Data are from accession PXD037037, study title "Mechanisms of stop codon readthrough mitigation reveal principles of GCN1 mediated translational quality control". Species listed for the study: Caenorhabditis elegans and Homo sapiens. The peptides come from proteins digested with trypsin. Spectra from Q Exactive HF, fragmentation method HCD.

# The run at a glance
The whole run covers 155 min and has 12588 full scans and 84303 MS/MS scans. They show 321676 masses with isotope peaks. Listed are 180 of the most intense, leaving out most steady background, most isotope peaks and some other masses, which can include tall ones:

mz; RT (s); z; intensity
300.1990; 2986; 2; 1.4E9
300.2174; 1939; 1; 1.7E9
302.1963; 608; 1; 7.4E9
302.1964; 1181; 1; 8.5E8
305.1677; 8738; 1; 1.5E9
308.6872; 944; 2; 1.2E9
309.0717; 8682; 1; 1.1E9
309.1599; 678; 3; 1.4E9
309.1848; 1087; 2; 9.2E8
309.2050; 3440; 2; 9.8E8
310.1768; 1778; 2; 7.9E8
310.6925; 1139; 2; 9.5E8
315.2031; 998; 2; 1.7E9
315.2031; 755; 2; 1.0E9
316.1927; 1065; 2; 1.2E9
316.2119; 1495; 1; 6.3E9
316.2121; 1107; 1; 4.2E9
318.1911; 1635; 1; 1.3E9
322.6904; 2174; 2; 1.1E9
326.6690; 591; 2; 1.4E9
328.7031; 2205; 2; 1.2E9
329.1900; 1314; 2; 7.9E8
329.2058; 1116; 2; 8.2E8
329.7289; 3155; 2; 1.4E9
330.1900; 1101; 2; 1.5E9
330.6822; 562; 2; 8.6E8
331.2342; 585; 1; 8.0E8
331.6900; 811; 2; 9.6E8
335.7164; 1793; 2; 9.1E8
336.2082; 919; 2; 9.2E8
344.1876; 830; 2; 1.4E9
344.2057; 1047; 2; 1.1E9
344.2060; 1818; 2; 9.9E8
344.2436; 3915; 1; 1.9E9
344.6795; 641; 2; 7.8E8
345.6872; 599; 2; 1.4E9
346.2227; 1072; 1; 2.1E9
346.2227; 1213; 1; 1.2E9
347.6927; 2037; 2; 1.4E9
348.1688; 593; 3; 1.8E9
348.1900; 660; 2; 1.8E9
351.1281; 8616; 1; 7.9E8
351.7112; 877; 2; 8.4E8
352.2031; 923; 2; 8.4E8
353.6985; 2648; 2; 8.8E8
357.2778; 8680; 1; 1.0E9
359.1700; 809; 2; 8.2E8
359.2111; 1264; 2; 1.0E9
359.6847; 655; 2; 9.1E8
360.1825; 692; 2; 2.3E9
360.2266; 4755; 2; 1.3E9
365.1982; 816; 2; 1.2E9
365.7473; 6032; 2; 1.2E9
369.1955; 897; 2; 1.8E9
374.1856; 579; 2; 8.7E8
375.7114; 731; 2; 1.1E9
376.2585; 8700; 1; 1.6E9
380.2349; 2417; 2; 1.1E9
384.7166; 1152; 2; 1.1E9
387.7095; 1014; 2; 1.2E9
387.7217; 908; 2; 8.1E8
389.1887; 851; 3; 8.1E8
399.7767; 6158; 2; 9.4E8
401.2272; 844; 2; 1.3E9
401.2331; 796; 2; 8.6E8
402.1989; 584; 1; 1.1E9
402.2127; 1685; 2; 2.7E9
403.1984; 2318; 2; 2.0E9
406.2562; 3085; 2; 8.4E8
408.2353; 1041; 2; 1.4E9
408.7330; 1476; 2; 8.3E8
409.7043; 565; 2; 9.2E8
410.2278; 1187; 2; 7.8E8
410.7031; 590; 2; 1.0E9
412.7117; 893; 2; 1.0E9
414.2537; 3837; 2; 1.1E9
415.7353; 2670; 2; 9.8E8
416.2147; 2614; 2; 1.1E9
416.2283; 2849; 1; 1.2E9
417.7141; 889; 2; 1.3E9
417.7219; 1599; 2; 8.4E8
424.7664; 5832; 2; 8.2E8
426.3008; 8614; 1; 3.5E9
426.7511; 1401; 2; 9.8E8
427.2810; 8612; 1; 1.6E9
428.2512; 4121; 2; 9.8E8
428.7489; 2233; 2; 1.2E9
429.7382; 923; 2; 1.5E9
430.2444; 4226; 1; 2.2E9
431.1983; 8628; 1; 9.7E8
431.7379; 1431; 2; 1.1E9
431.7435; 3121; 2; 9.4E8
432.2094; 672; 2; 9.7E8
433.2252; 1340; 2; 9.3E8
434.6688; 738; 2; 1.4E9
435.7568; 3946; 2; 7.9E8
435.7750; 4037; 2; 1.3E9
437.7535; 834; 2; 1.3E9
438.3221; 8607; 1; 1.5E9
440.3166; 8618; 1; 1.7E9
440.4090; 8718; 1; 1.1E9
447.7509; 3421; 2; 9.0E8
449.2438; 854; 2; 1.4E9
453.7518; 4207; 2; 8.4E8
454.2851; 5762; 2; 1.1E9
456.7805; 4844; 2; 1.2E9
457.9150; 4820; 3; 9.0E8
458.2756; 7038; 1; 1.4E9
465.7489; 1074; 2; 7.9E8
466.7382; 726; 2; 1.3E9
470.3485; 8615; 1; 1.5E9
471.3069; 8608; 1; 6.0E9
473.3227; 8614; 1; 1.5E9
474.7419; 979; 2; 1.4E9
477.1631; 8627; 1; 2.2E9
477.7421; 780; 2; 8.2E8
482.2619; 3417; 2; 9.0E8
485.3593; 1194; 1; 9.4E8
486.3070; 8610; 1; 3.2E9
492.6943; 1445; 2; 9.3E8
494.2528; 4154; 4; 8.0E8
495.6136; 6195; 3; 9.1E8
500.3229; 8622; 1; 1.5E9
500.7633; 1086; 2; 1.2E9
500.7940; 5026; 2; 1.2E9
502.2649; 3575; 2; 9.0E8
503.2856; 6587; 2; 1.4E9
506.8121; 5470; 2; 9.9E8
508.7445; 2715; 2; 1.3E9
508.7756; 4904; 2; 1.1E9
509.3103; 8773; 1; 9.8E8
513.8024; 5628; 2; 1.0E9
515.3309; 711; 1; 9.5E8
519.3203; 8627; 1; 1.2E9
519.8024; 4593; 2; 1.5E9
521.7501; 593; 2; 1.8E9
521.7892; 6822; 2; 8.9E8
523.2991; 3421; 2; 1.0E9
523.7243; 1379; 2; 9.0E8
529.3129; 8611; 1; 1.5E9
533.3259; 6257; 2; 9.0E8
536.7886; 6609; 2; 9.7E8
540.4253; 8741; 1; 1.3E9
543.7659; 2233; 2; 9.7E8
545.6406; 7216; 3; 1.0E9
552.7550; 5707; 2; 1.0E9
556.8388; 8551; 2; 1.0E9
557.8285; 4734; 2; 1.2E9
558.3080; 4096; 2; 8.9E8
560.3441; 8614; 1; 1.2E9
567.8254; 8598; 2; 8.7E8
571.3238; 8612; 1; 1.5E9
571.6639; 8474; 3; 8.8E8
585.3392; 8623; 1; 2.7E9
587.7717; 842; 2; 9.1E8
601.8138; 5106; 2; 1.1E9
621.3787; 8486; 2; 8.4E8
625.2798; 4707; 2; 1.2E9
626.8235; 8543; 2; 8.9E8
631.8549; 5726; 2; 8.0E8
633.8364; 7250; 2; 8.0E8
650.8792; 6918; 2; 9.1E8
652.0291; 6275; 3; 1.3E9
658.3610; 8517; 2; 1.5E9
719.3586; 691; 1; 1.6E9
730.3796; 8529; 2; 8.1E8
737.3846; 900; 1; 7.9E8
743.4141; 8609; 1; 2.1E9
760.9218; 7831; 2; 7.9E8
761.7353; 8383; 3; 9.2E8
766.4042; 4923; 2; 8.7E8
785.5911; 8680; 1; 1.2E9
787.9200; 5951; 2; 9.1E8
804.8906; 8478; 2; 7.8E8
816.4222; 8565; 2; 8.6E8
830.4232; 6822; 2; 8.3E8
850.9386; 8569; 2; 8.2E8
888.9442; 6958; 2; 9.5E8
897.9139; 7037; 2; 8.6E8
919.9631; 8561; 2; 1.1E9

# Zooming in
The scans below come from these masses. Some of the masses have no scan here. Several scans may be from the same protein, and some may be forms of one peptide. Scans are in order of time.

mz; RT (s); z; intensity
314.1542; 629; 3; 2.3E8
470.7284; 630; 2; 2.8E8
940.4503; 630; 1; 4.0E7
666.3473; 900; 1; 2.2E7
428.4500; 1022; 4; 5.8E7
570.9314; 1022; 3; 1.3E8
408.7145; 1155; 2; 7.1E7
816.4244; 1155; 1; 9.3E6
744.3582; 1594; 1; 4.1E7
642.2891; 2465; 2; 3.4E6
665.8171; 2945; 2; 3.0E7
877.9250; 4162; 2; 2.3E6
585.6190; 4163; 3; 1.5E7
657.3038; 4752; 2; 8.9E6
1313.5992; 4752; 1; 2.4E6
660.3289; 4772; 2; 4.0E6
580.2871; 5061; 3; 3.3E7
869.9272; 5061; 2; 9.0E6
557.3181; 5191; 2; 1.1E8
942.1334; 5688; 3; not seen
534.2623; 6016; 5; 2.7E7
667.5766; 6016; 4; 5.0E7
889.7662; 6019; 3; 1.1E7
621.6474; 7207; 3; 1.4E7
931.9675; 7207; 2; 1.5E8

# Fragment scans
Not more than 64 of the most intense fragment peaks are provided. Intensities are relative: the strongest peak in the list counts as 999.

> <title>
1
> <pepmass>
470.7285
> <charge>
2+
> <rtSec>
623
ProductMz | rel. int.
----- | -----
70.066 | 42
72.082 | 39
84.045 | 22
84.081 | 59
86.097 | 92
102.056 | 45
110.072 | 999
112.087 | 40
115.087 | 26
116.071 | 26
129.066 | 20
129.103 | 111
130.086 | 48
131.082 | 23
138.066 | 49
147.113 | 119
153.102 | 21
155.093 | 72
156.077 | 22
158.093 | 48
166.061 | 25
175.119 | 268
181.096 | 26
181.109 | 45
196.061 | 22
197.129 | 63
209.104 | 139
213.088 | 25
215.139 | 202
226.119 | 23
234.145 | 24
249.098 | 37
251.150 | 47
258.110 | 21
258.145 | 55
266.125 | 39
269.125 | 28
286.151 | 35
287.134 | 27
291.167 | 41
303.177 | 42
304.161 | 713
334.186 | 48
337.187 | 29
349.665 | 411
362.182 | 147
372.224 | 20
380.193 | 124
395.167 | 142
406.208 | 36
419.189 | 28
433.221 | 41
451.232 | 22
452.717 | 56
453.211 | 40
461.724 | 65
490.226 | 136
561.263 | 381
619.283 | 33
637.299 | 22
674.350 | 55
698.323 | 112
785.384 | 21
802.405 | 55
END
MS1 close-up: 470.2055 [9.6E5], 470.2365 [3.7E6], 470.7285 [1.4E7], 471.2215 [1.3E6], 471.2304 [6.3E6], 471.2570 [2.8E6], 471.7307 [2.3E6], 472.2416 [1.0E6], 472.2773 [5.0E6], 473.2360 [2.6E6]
Peak identities:
| m/z | ion |
|---|---|
| 84.045 | imm(E-H2O) |
| 86.097 | imm(L/I) |
| 102.056 | a1 |
| 110.072 | imm(H) |
| 112.087 | imm(R-NH3) |
| 158.093 | y1-NH3 |
| 175.119 | y1 |
| 181.109 | internal HA-CO |
| 209.104 | internal HA |
| 215.139 | a2 |
| 226.119 | b4²⁺ |
| 251.150 | internal LH |
| 258.110 | internal AAD |
| 286.151 | y2-H2O |
| 287.134 | y2-NH3 |
| 304.161 | y2 |
| 349.665 | y6²⁺ |
| 362.182 | b3-H2O |
| 380.193 | b3 |
| 395.167 | internal HAAD |
| 406.208 | y7²⁺ |
| 419.189 | y3 |
| 433.221 | b4-H2O |
| 451.232 | b4 |
| 461.724 | precursor-H2O²⁺ |
| 490.226 | y4 |
| 561.263 | y5 |
| 619.283 | b6-H2O |
| 637.299 | b6 |
| 698.323 | y6 |
Peptide call: ELHAADER [confident, 99%]
Source protein: Paramyosin (unc-15, P10567)

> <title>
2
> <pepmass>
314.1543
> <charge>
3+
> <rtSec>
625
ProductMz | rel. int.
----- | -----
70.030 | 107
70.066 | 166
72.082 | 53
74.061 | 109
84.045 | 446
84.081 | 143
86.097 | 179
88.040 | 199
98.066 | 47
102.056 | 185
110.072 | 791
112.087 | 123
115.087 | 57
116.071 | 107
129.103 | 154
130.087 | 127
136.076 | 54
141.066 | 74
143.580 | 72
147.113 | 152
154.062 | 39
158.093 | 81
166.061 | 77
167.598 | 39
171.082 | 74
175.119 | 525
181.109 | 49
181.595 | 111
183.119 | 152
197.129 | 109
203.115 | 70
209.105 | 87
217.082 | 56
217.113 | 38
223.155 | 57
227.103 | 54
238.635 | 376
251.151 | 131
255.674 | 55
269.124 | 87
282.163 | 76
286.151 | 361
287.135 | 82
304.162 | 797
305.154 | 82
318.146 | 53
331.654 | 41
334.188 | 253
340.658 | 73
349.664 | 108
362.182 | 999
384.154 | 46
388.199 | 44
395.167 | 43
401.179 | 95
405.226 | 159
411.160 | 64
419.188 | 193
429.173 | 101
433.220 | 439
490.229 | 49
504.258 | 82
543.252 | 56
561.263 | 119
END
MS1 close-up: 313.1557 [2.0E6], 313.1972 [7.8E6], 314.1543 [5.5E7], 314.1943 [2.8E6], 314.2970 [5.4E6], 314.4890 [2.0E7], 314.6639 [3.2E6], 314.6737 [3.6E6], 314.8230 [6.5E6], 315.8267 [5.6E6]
The same neutral mass as scan 1, at another charge and at about the same time. Shared peaks include that scan's y1, y2, y3, y4, y5 and y6²⁺.
Peak identities:
| m/z | ion |
|---|---|
| 84.045 | imm(E-H2O) |
| 86.097 | imm(L/I) |
| 88.040 | imm(D) |
| 102.056 | a1 |
| 110.072 | imm(H) |
| 112.087 | imm(R-NH3) |
| 143.580 | y2-H2O²⁺ |
| 158.093 | y1-NH3 |
| 175.119 | y1 |
| 181.109 | internal HA-CO |
| 181.595 | b3-H2O²⁺ |
| 209.105 | internal HA |
| 217.113 | b4-H2O²⁺ |
| 223.155 | internal LH-CO |
| 251.151 | internal LH |
| 286.151 | y2-H2O |
| 287.135 | y2-NH3 |
| 304.162 | y2 |
| 340.658 | y6-H2O²⁺ |
| 349.664 | y6²⁺ |
| 362.182 | b3-H2O |
| 395.167 | internal HAAD |
| 401.179 | y3-H2O |
| 419.188 | y3 |
| 433.220 | b4-H2O |
| 490.229 | y4 |
| 504.258 | b5-H2O |
| 543.252 | y5-H2O |
| 561.263 | y5 |
Peptide call: ELHAADER [confident, 99%]
Source protein: Paramyosin (unc-15, P10567)

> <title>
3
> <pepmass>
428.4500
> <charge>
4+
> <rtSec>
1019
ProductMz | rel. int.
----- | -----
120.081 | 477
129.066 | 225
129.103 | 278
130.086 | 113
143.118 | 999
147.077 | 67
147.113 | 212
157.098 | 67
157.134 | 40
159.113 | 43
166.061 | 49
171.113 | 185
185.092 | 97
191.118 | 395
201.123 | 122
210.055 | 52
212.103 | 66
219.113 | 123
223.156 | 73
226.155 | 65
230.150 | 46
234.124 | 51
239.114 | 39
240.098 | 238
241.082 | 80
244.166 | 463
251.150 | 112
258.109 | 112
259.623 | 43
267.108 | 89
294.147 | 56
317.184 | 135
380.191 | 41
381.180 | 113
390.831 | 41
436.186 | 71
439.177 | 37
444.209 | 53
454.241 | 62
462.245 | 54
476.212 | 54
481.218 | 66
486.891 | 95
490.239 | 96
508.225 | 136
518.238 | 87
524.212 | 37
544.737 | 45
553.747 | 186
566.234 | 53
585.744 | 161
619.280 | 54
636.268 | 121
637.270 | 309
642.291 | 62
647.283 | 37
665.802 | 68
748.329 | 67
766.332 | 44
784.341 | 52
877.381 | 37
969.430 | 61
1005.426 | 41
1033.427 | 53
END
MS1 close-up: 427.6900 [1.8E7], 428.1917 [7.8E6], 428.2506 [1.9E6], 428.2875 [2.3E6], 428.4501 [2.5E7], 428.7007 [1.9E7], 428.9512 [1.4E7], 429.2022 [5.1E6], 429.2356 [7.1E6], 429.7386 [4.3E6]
Peak identities:
| m/z | ion |
|---|---|
| 129.103 | y1-H2O |
| 130.086 | y1-NH3 |
| 143.118 | a2 |
| 147.113 | y1 |
| 171.113 | b2 |
| 230.150 | y2-CH4SO |
| 259.623 | y4²⁺ |
| 294.147 | y2 |
| 317.184 | y3-CH4SO |
| 380.191 | internal LHE |
| 381.180 | y3 |
| 390.831 | y9³⁺ |
| 444.209 | b11³⁺ |
| 454.241 | y4-CH4SO |
| 518.238 | y4 |
| 524.212 | internal HEEQ |
| 553.747 | y9-CH4SO²⁺ |
| 585.744 | y9²⁺ |
| 642.291 | y10²⁺ |
| 647.283 | y5 |
| 665.802 | b11²⁺ |
| 969.430 | y8-CH4SO |
| 1033.427 | y8 |
Peptide call: AVEQLHEEQEHSM(ox)K [confident, 99%]
Source protein: Paramyosin (unc-15, P10567)

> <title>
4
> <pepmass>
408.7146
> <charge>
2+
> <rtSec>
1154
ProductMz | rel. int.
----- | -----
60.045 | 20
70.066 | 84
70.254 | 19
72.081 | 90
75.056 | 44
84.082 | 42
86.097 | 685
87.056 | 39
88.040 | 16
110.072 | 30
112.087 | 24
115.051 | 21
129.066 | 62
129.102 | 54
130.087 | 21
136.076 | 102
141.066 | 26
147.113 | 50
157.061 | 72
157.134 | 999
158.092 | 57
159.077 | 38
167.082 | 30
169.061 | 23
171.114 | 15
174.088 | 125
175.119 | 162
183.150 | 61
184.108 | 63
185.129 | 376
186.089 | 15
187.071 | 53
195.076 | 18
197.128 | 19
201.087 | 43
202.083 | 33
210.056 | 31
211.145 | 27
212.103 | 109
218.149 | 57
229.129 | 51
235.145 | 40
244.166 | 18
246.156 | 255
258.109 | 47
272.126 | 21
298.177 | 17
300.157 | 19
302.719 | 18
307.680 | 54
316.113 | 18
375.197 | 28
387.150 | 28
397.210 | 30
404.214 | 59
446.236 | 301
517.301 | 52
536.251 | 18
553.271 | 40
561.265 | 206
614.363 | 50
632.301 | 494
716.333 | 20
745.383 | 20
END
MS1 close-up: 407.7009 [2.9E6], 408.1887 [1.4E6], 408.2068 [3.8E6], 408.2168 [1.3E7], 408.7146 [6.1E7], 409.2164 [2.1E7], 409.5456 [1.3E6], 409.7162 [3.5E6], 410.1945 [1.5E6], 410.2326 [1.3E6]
Peak identities:
| m/z | ion |
|---|---|
| 86.097 | imm(L/I) |
| 88.040 | imm(D) |
| 112.087 | imm(R-NH3) |
| 157.134 | a2 |
| 158.092 | y1-NH3 |
| 159.077 | internal AD-CO |
| 175.119 | y1 |
| 185.129 | b2 |
| 187.071 | internal AD |
| 201.087 | internal AE |
| 229.129 | y2-NH3 |
| 246.156 | y2 |
| 258.109 | internal ADA |
| 272.126 | internal AEA |
| 300.157 | internal LAD |
| 316.113 | internal DAE |
| 375.197 | y3 |
| 387.150 | internal ADAE |
| 446.236 | y4 |
| 561.265 | y5 |
| 632.301 | y6 |
| 745.383 | y7 |
Peptide call: ALADAEAR [confident, 99%]
Source protein: Paramyosin (unc-15, P10567)

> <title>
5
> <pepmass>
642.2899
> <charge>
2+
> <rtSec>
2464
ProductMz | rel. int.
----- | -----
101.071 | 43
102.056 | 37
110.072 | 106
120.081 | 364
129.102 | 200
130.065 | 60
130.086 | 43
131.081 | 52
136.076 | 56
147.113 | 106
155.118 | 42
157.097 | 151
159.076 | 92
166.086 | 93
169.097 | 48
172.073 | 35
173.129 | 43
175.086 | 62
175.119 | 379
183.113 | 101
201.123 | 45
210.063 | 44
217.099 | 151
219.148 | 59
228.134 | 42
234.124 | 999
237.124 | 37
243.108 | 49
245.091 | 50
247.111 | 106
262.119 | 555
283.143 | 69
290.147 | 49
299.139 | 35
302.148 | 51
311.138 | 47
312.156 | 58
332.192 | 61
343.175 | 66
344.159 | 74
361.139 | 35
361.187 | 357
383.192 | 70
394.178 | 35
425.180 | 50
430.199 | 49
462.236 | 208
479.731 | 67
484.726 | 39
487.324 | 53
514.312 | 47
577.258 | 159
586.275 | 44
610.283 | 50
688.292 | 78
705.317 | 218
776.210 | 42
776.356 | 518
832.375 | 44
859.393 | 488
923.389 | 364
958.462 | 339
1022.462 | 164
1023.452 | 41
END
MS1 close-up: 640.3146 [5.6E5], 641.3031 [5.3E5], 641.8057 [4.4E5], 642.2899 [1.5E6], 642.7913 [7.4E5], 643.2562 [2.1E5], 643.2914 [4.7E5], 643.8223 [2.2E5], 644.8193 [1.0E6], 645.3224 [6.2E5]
Peak identities:
| m/z | ion |
|---|---|
| 101.071 | imm(Q) |
| 120.081 | imm(F) |
| 175.119 | y1 |
| 234.124 | a2 |
| 245.091 | b2-NH3 |
| 247.111 | internal VM(ox) |
| 262.119 | b2 |
| 290.147 | y2 |
| 343.175 | b3-H2O |
| 344.159 | b3-NH3 |
| 361.187 | b3 |
| 394.178 | internal FVM(ox) |
| 462.236 | y4 |
| 577.258 | y5 |
| 688.292 | y6-NH3 |
| 705.317 | y6 |
| 776.356 | y7 |
| 859.393 | y8-CH4SO |
| 923.389 | b8 |
| 958.462 | y9-CH4SO |
| 1022.462 | y9 |
Peptide call: NFVM(ox)AQDTADR [confident, 99%]
Source protein: Paramyosin (unc-15, P10567)

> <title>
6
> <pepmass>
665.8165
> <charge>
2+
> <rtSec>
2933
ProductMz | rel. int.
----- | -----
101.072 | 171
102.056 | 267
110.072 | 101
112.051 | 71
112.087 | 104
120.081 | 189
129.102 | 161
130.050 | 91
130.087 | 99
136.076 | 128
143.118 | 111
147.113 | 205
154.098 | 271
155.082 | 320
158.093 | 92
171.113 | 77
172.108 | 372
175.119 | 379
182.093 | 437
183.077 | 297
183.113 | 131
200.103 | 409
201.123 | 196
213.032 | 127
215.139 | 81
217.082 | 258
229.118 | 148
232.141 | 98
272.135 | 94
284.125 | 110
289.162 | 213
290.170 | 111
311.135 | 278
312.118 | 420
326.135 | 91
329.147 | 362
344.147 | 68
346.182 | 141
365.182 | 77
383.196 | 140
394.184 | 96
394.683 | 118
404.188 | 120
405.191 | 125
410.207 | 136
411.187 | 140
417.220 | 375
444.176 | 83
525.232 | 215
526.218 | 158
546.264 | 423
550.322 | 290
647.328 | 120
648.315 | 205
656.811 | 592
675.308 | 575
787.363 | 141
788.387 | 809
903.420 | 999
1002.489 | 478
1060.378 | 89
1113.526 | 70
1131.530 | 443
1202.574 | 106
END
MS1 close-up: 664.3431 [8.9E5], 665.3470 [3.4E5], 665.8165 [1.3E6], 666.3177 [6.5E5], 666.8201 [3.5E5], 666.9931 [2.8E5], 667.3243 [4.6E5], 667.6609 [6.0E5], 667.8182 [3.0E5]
Peak identities:
| m/z | ion |
|---|---|
| 101.072 | a1 |
| 102.056 | imm(E) |
| 112.087 | imm(R-NH3) |
| 158.093 | y1-NH3 |
| 172.108 | a2 |
| 175.119 | y1 |
| 182.093 | b2-H2O |
| 183.077 | b2-NH3 |
| 200.103 | b2 |
| 201.123 | internal EV-CO |
| 229.118 | internal EV |
| 232.141 | y2 |
| 311.135 | b3-H2O |
| 312.118 | b3-NH3 |
| 326.135 | internal EVD-H2O |
| 329.147 | b3 |
| 344.147 | internal EVD |
| 346.182 | y3 |
| 410.207 | b4-H2O |
| 411.187 | b4-NH3 |
| 417.220 | y4 |
| 444.176 | internal EEAN |
| 525.232 | b5-H2O |
| 526.218 | b5-NH3 |
| 546.264 | y5 |
| 656.811 | precursor-H2O²⁺ |
| 675.308 | y6 |
| 788.387 | y7 |
| 903.420 | y8 |
| 1002.489 | y9 |
| 1113.526 | y10-H2O |
| 1131.530 | y10 |
| 1202.574 | y11 |
Peptide call: QAEVDLEEANGR [confident, 99%]
Source protein: Paramyosin (unc-15, P10567)

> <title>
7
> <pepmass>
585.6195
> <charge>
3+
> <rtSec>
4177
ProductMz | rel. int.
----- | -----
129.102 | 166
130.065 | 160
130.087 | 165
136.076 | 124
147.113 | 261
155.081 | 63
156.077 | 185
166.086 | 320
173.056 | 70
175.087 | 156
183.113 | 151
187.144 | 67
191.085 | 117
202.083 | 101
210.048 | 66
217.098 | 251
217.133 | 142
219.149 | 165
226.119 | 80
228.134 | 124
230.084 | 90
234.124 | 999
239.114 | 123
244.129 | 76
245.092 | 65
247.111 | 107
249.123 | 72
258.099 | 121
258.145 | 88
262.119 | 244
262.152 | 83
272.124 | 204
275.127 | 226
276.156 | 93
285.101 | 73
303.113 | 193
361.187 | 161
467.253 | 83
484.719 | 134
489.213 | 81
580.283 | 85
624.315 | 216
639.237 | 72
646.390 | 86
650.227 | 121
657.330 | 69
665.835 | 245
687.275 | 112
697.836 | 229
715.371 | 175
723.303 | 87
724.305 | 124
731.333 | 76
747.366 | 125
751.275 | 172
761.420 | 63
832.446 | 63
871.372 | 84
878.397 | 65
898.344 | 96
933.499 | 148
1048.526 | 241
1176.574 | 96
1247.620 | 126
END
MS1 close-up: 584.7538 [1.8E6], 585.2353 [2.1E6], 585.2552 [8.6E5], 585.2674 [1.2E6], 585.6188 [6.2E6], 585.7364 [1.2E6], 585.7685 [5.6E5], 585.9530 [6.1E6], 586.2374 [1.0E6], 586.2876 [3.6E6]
Against scan 5, the neutral mass is about 471.27 Da heavier. Shared peaks include scan 5's b2 and b3. Shifted by that mass: that scan's y1 to 646.390 (y5 here), y2 to 761.420 (y6 here), y4 to 933.499 (y8 here), y5 to 1048.526 (y9 here), y6 to 1176.574 (y10 here).
Peak identities:
| m/z | ion |
|---|---|
| 129.102 | y1-H2O |
| 130.087 | y1-NH3 |
| 147.113 | y1 |
| 234.124 | a2 |
| 245.092 | b2-NH3 |
| 247.111 | internal VM(ox) |
| 258.145 | y2-H2O |
| 262.119 | b2 |
| 276.156 | y2 |
| 361.187 | b3 |
| 467.253 | y8²⁺ |
| 580.283 | y10-NH3²⁺ |
| 624.315 | y11²⁺ |
| 646.390 | y5 |
| 665.835 | y12-CH4SO²⁺ |
| 697.836 | y12²⁺ |
| 715.371 | y13-CH4SO²⁺ |
| 747.366 | y13²⁺ |
| 761.420 | y6 |
| 832.446 | y7 |
| 933.499 | y8 |
| 1048.526 | y9 |
| 1176.574 | y10 |
| 1247.620 | y11 |
Peptide call: NFVM(ox)AQDTADRLTEK [confident, 99%]
Source protein: Paramyosin (unc-15, P10567)

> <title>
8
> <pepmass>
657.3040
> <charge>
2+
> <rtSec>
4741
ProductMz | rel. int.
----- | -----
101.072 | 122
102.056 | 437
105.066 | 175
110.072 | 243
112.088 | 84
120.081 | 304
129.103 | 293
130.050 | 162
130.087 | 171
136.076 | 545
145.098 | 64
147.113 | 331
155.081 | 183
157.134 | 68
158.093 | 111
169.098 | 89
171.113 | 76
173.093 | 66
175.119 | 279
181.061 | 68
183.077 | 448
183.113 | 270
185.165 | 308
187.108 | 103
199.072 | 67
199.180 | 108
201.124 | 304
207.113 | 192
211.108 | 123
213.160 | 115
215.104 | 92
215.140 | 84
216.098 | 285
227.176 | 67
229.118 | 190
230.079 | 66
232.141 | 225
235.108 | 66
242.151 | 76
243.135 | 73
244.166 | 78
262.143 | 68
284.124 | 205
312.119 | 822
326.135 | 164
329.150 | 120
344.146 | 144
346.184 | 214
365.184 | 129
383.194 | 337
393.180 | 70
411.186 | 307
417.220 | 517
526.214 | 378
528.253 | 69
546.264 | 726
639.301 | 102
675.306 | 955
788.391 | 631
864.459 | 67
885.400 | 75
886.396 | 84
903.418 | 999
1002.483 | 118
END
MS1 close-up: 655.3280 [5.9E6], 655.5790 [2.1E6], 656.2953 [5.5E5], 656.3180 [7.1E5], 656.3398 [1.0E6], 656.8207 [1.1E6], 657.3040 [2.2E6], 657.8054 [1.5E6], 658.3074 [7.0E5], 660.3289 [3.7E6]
Relative to scan 6, the neutral mass is about 17.03 Da lighter. Shared peaks include that scan's y2, y3, y4, y5, y6, y7, y8 and y9. Moved by the same mass: that scan's b2 to 183.077, b3 to 312.119.
Peak identities:
| m/z | ion |
|---|---|
| 101.072 | imm(Q) |
| 102.056 | imm(E) |
| 112.088 | imm(R-NH3) |
| 155.081 | a2 |
| 158.093 | y1-NH3 |
| 175.119 | y1 |
| 183.077 | b2 |
| 187.108 | internal VD-CO |
| 201.124 | internal EV-CO |
| 211.108 | internal EV-H2O |
| 215.104 | internal VD |
| 215.140 | internal LE-CO |
| 229.118 | internal EV |
| 232.141 | y2 |
| 243.135 | internal LE |
| 284.124 | a3 |
| 312.119 | b3 |
| 326.135 | internal EVD-H2O |
| 329.150 | y6-H2O²⁺ |
| 344.146 | internal EVD |
| 346.184 | y3 |
| 383.194 | a4 |
| 393.180 | b4-H2O |
| 411.186 | b4 |
| 417.220 | y4 |
| 526.214 | b5 |
| 528.253 | y5-H2O |
| 546.264 | y5 |
| 639.301 | b6 |
| 675.306 | y6 |
| 788.391 | y7 |
| 885.400 | y8-H2O |
| 886.396 | y8-NH3 |
| 903.418 | y8 |
| 1002.483 | y9 |
Peptide call: (pyro)-QAEVDLEEANGR [confident, 99%]
Source protein: Paramyosin (unc-15, P10567)

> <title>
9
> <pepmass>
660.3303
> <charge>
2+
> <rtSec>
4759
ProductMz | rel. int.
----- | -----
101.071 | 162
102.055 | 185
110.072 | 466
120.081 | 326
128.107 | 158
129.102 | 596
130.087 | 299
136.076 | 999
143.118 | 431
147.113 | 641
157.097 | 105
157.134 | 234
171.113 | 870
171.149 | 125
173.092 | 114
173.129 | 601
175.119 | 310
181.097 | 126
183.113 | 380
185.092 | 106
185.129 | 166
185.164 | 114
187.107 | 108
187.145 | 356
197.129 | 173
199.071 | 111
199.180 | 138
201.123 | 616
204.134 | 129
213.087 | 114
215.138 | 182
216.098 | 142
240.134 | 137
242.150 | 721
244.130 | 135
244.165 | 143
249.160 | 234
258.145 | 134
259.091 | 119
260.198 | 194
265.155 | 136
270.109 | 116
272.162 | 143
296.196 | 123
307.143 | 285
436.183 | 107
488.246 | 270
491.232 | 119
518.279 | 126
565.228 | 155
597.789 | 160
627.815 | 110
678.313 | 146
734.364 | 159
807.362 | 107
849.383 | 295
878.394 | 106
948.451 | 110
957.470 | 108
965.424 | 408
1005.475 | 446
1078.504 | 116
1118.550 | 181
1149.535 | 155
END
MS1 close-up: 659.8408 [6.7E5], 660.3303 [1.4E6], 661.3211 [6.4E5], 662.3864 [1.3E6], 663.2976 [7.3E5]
Peak identities:
| m/z | ion |
|---|---|
| 102.055 | imm(E) |
| 129.102 | y1-H2O |
| 130.087 | y1-NH3 |
| 143.118 | a2 |
| 147.113 | y1 |
| 171.113 | b2 |
| 242.150 | b3 |
| 272.162 | internal ALS |
| 307.143 | y2 |
| 436.183 | y3 |
| 565.228 | y4 |
| 678.313 | y5 |
| 807.362 | y6 |
| 878.394 | y7 |
| 965.424 | y8 |
| 1078.504 | y9 |
| 1149.535 | y10 |
Peptide call: VAALSAELEEC(cam)K [confident, 99%]
Source protein: Paramyosin (unc-15, P10567)

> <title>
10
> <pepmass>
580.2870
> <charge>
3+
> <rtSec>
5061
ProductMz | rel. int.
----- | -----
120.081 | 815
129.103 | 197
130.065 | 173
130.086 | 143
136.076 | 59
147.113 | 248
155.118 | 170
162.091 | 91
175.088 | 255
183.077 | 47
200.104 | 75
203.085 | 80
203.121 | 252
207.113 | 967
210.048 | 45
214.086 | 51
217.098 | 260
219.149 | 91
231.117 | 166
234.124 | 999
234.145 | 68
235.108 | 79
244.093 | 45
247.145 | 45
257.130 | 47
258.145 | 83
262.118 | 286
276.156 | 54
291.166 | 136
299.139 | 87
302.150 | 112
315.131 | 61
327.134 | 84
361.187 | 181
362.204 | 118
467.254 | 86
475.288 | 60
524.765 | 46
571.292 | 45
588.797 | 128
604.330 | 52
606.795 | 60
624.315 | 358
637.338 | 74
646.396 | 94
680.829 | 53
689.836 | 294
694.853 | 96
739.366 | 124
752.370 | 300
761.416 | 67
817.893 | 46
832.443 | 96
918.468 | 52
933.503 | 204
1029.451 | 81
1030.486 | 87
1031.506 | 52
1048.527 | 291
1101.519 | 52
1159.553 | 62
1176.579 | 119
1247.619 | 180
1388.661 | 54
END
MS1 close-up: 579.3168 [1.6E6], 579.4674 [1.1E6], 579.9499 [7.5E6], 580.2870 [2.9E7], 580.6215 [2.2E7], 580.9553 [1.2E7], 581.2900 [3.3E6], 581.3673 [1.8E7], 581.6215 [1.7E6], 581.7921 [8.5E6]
Relative to scan 7, this peptide measures about 16.00 Da lighter. Recurring here: that scan's y6, y7, y8, y8²⁺, y9, y10, y11 and y11²⁺. Moved by the same mass, divided by the ion's charge: scan 7's y12²⁺ to 689.836, y13²⁺ to 739.366.
Peak identities:
| m/z | ion |
|---|---|
| 120.081 | imm(F) |
| 129.103 | y1-H2O |
| 130.086 | y1-NH3 |
| 147.113 | y1 |
| 175.088 | internal MA-CO |
| 200.104 | internal AQ |
| 203.085 | internal MA |
| 203.121 | internal VM-CO |
| 219.149 | internal FV-CO |
| 231.117 | internal VM |
| 234.124 | a2 |
| 244.093 | internal QD |
| 247.145 | internal FV |
| 258.145 | y2-H2O |
| 262.118 | b2 |
| 276.156 | y2 |
| 302.150 | internal VMA |
| 315.131 | internal AQD |
| 361.187 | b3 |
| 467.254 | y8²⁺ |
| 524.765 | y9²⁺ |
| 588.797 | y10²⁺ |
| 624.315 | y11²⁺ |
| 646.396 | y5 |
| 680.829 | y12-H2O²⁺ |
| 689.836 | y12²⁺ |
| 739.366 | y13²⁺ |
| 761.416 | y6 |
| 832.443 | y7 |
| 933.503 | y8 |
| 1031.506 | y9-NH3 |
| 1048.527 | y9 |
| 1159.553 | y10-NH3 |
| 1176.579 | y10 |
| 1247.619 | y11 |
Peptide call: NFVMAQDTADRLTEK [confident, 99%]
Source protein: Paramyosin (unc-15, P10567)

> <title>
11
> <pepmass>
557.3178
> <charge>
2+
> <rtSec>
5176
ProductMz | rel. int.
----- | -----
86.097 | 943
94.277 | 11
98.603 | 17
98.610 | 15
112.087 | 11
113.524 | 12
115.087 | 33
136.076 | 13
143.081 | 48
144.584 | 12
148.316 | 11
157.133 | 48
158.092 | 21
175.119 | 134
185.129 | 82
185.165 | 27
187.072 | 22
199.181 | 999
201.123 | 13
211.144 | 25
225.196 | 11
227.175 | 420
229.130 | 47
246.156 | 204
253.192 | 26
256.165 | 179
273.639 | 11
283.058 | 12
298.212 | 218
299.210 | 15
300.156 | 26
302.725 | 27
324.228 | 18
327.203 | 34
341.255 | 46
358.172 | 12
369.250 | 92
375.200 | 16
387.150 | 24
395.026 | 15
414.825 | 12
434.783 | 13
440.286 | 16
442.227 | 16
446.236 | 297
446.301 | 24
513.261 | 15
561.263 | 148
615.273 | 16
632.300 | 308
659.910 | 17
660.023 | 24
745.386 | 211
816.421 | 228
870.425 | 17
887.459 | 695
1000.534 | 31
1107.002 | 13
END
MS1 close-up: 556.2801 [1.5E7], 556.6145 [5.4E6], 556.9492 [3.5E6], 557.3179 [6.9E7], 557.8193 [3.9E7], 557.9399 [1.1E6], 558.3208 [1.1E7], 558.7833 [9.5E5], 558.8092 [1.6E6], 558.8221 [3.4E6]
Relative to scan 4, this peptide measures about 297.21 Da heavier. The peaks in common include that scan's y1, y2, y3, y4, y5, y6 and y7.
Peak identities:
| m/z | ion |
|---|---|
| 86.097 | imm(L/I) |
| 112.087 | imm(R-NH3) |
| 115.087 | internal AA-CO |
| 143.081 | internal AA |
| 157.133 | internal IA-CO |
| 158.092 | y1-NH3 |
| 175.119 | y1 |
| 185.129 | internal IA |
| 187.072 | internal AD |
| 199.181 | a2 |
| 227.175 | b2 |
| 229.130 | y2-NH3 |
| 246.156 | y2 |
| 256.165 | internal IAA |
| 298.212 | b3 |
| 300.156 | internal LAD |
| 327.203 | internal AALA |
| 341.255 | a4 |
| 358.172 | y3-NH3 |
| 369.250 | b4 |
| 375.200 | y3 |
| 387.150 | internal ADAE |
| 446.236 | y4 |
| 561.263 | y5 |
| 615.273 | y6-NH3 |
| 632.300 | y6 |
| 745.386 | y7 |
| 816.421 | y8 |
| 870.425 | y9-NH3 |
| 887.459 | y9 |
| 1000.534 | y10 |
Peptide call: LIAALADAEAR [confident, 99%]
Source protein: Paramyosin (unc-15, P10567)

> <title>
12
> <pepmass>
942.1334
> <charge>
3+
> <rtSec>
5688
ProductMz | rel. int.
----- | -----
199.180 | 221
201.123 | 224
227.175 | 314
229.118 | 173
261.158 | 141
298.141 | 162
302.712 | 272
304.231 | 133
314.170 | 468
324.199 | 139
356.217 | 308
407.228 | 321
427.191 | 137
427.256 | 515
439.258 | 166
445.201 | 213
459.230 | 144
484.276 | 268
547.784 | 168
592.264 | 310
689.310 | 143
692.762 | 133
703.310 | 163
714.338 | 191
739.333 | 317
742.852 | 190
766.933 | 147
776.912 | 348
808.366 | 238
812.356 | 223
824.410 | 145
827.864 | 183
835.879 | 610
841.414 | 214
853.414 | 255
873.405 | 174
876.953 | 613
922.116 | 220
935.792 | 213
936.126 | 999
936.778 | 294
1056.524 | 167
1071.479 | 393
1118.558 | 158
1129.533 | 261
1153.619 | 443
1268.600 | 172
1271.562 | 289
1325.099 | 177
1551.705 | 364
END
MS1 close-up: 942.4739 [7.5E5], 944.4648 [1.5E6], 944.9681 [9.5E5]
Peak identities:
| m/z | ion |
|---|---|
| 714.338 | b5 |
| 742.852 | b12²⁺ |
| 776.912 | y14²⁺ |
| 835.879 | b14²⁺ |
| 876.953 | y16²⁺ |
| 935.792 | precursor-H2O³⁺ |
| 936.126 | precursor-NH3³⁺ |
| 1071.479 | b8 |
| 1153.619 | y10 |
| 1268.600 | b22²⁺ |
| 1271.562 | b10 |
Peptide call: RYQHELEDAEGRADQAESSLHLIR with an M+1 precursor [probable, 90%]
Source protein: Paramyosin (unc-15, P10567)

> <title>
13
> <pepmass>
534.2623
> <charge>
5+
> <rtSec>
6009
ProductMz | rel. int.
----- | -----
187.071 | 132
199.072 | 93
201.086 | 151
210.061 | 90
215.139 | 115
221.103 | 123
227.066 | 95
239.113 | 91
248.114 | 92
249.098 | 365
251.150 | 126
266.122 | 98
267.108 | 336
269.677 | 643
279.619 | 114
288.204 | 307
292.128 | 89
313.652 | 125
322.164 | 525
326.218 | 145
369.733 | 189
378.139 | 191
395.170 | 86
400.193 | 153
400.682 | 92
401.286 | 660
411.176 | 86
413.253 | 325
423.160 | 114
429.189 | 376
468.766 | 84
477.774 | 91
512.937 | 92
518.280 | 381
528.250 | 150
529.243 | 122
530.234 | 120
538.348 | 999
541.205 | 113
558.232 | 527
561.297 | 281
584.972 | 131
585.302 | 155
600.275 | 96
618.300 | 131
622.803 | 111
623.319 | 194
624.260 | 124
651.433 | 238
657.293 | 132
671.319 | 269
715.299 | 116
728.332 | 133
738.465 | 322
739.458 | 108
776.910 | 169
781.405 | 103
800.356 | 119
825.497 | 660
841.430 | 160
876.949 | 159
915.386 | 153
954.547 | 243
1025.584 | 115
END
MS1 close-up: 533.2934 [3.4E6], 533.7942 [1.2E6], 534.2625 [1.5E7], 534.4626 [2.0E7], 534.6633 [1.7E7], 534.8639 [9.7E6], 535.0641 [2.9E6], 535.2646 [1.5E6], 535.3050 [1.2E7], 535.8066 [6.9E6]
Peak identities:
| m/z | ion |
|---|---|
| 187.071 | internal DA |
| 201.086 | internal AE |
| 239.113 | internal HE-CO |
| 249.098 | internal HE-H2O |
| 251.150 | internal LH |
| 267.108 | internal HE |
| 269.677 | y4²⁺ |
| 279.619 | b4²⁺ |
| 288.204 | y2 |
| 292.128 | b2 |
| 326.218 | y5²⁺ |
| 369.733 | y6²⁺ |
| 395.170 | internal QHE |
| 400.193 | internal GRAD |
| 400.682 | b6²⁺ |
| 401.286 | y3 |
| 411.176 | b3-H2O |
| 413.253 | y7²⁺ |
| 429.189 | b3 |
| 468.766 | y8-H2O²⁺ |
| 477.774 | y8²⁺ |
| 518.280 | y14³⁺ |
| 530.234 | a4 |
| 538.348 | y4 |
| 541.205 | b4-NH3 |
| 558.232 | b4 |
| 561.297 | y15³⁺ |
| 584.972 | y16³⁺ |
| 585.302 | y16³⁺ isotope |
| 623.319 | y17³⁺ |
| 651.433 | y5 |
| 671.319 | b5 |
| 738.465 | y6 |
| 776.910 | y14²⁺ |
| 800.356 | b6 |
| 825.497 | y7 |
| 841.430 | y15²⁺ |
| 876.949 | y16²⁺ |
| 915.386 | b7 |
| 954.547 | y8 |
| 1025.584 | y9 |
Peptide call: YQHELEDAEGRADQAESSLHLIR [confident, 99%]
Source protein: Paramyosin (unc-15, P10567)

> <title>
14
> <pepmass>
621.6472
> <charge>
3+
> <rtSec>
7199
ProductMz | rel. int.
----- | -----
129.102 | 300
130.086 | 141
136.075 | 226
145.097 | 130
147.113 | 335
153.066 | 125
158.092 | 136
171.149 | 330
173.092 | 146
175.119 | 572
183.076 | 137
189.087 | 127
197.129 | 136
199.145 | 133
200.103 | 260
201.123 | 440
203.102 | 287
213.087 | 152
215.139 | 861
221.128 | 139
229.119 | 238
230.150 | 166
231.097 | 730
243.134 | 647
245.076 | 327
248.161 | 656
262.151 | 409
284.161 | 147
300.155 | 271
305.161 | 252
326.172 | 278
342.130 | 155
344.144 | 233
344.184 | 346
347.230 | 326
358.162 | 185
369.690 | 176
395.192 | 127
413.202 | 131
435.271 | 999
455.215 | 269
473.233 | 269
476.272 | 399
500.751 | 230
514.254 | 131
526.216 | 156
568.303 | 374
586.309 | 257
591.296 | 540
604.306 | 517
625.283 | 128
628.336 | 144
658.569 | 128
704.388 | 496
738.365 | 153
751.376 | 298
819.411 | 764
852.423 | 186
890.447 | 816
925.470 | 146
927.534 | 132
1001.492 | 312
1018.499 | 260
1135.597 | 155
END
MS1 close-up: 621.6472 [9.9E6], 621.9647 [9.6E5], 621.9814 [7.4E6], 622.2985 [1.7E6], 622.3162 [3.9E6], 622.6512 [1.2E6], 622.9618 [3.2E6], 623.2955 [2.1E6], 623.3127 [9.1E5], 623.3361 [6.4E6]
Peak identities:
| m/z | ion |
|---|---|
| 129.102 | y1-H2O |
| 130.086 | y1-NH3 |
| 145.097 | internal TA-CO |
| 147.113 | y1 |
| 173.092 | internal TA |
| 189.087 | internal ST |
| 200.103 | internal AQ |
| 201.123 | internal LS |
| 203.102 | internal ET-CO |
| 213.087 | internal ET-H2O |
| 215.139 | a2 |
| 229.119 | internal DL |
| 230.150 | y2-H2O |
| 231.097 | internal ET |
| 243.134 | b2 |
| 245.076 | internal DE |
| 248.161 | y2 |
| 300.155 | internal ADL |
| 326.172 | b3-H2O |
| 344.144 | internal DLD |
| 344.184 | b3 |
| 347.230 | y3 |
| 358.162 | internal LDE |
| 455.215 | b4-H2O |
| 476.272 | y4 |
| 500.751 | y9-H2O²⁺ |
| 568.303 | b5-H2O |
| 586.309 | b5 |
| 591.296 | y5 |
| 704.388 | y6 |
| 751.376 | y14-H2O²⁺ |
| 819.411 | y7 |
| 890.447 | y8 |
| 1018.499 | y9 |
Peptide call: LETELSTAQADLDEVTK [confident, 99%]
Source protein: Paramyosin (unc-15, P10567)

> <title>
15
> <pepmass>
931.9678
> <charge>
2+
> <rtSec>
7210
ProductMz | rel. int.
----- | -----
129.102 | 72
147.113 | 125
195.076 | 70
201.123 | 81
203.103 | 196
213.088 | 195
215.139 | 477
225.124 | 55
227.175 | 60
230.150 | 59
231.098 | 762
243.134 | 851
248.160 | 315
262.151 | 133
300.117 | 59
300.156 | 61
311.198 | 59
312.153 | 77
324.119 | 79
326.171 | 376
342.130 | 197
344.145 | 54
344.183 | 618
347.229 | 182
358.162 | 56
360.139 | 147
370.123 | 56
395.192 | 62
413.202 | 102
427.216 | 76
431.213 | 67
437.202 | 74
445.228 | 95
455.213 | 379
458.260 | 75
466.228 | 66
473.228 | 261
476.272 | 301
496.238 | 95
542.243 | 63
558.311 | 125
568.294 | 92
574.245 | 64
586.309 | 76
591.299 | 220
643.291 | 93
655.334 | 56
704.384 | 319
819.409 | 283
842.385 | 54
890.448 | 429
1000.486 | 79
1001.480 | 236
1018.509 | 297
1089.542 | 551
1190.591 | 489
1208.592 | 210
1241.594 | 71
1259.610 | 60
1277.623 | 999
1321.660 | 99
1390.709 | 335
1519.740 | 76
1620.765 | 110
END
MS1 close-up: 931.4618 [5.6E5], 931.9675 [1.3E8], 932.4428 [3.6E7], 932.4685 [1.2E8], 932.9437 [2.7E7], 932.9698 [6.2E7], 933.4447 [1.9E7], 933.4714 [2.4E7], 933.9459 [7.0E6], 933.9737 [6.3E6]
Same neutral mass as scan 14, in a different charge state and at about the same time. The peaks in common include that scan's y2, y3, y4, y5, y6, y7, y8 and y9.
Peak identities:
| m/z | ion |
|---|---|
| 129.102 | y1-H2O |
| 147.113 | y1 |
| 201.123 | internal LS |
| 203.103 | internal ET-CO |
| 213.088 | internal ET-H2O |
| 215.139 | a2 |
| 225.124 | b2-H2O |
| 230.150 | y2-H2O |
| 231.098 | internal ET |
| 243.134 | b2 |
| 248.160 | y2 |
| 300.156 | internal ADL |
| 326.171 | b3-H2O |
| 342.130 | internal ETE-H2O |
| 344.145 | internal DLD |
| 344.183 | b3 |
| 347.229 | y3 |
| 358.162 | internal LDE |
| 360.139 | internal ETE |
| 431.213 | internal TELS |
| 445.228 | a4 |
| 455.213 | b4-H2O |
| 458.260 | y4-H2O |
| 473.228 | b4 |
| 476.272 | y4 |
| 558.311 | a5 |
| 568.294 | b5-H2O |
| 586.309 | b5 |
| 591.299 | y5 |
| 655.334 | b6-H2O |
| 704.384 | y6 |
| 819.409 | y7 |
| 890.448 | y8 |
| 1000.486 | y9-H2O |
| 1001.480 | y9-NH3 |
| 1018.509 | y9 |
| 1089.542 | y10 |
| 1190.591 | y11 |
| 1259.610 | y12-H2O |
| 1277.623 | y12 |
| 1390.709 | y13 |
| 1519.740 | y14 |
Peptide call: LETELSTAQADLDEVTK [confident, 99%]
Source protein: Paramyosin (unc-15, P10567)

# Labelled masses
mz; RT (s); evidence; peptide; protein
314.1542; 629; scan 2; ELHAADER; unc-15
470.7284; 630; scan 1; ELHAADER; unc-15
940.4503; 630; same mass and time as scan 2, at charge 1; ELHAADER; unc-15
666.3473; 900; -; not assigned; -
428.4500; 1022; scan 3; AVEQLHEEQEHSM(ox)K; unc-15
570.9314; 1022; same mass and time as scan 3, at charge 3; AVEQLHEEQEHSM(ox)K; unc-15
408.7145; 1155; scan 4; ALADAEAR; unc-15
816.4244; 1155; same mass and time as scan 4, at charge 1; ALADAEAR; unc-15
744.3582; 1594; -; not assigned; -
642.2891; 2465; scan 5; NFVM(ox)AQDTADR; unc-15
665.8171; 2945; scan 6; QAEVDLEEANGR; unc-15
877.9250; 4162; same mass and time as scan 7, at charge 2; NFVM(ox)AQDTADRLTEK; unc-15
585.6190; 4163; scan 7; NFVM(ox)AQDTADRLTEK; unc-15
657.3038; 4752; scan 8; (pyro)-QAEVDLEEANGR; unc-15
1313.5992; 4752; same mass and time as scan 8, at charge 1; (pyro)-QAEVDLEEANGR; unc-15
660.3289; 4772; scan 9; VAALSAELEEC(cam)K; unc-15
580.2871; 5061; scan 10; NFVMAQDTADRLTEK; unc-15
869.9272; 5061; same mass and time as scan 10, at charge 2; NFVMAQDTADRLTEK; unc-15
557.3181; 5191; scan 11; LIAALADAEAR; unc-15
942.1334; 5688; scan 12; RYQHELEDAEGRADQAESSLHLIR with an M+1 precursor; unc-15
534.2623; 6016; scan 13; YQHELEDAEGRADQAESSLHLIR; unc-15
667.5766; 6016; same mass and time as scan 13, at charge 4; YQHELEDAEGRADQAESSLHLIR; unc-15
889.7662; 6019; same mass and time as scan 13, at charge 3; YQHELEDAEGRADQAESSLHLIR; unc-15
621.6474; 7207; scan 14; LETELSTAQADLDEVTK; unc-15
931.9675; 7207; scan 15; LETELSTAQADLDEVTK; unc-15

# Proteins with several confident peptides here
- Scans 1, 2, 3, 4, 5, 6, 7, 8, 9, 10, 11, 12, 13, 14 and 15: 11 peptides of Paramyosin (unc-15, P10567). These scans cover residues 524-534, 606-617, 629-640, 658-682, 693-706, 788-802 and 826-849 of its 872 residues.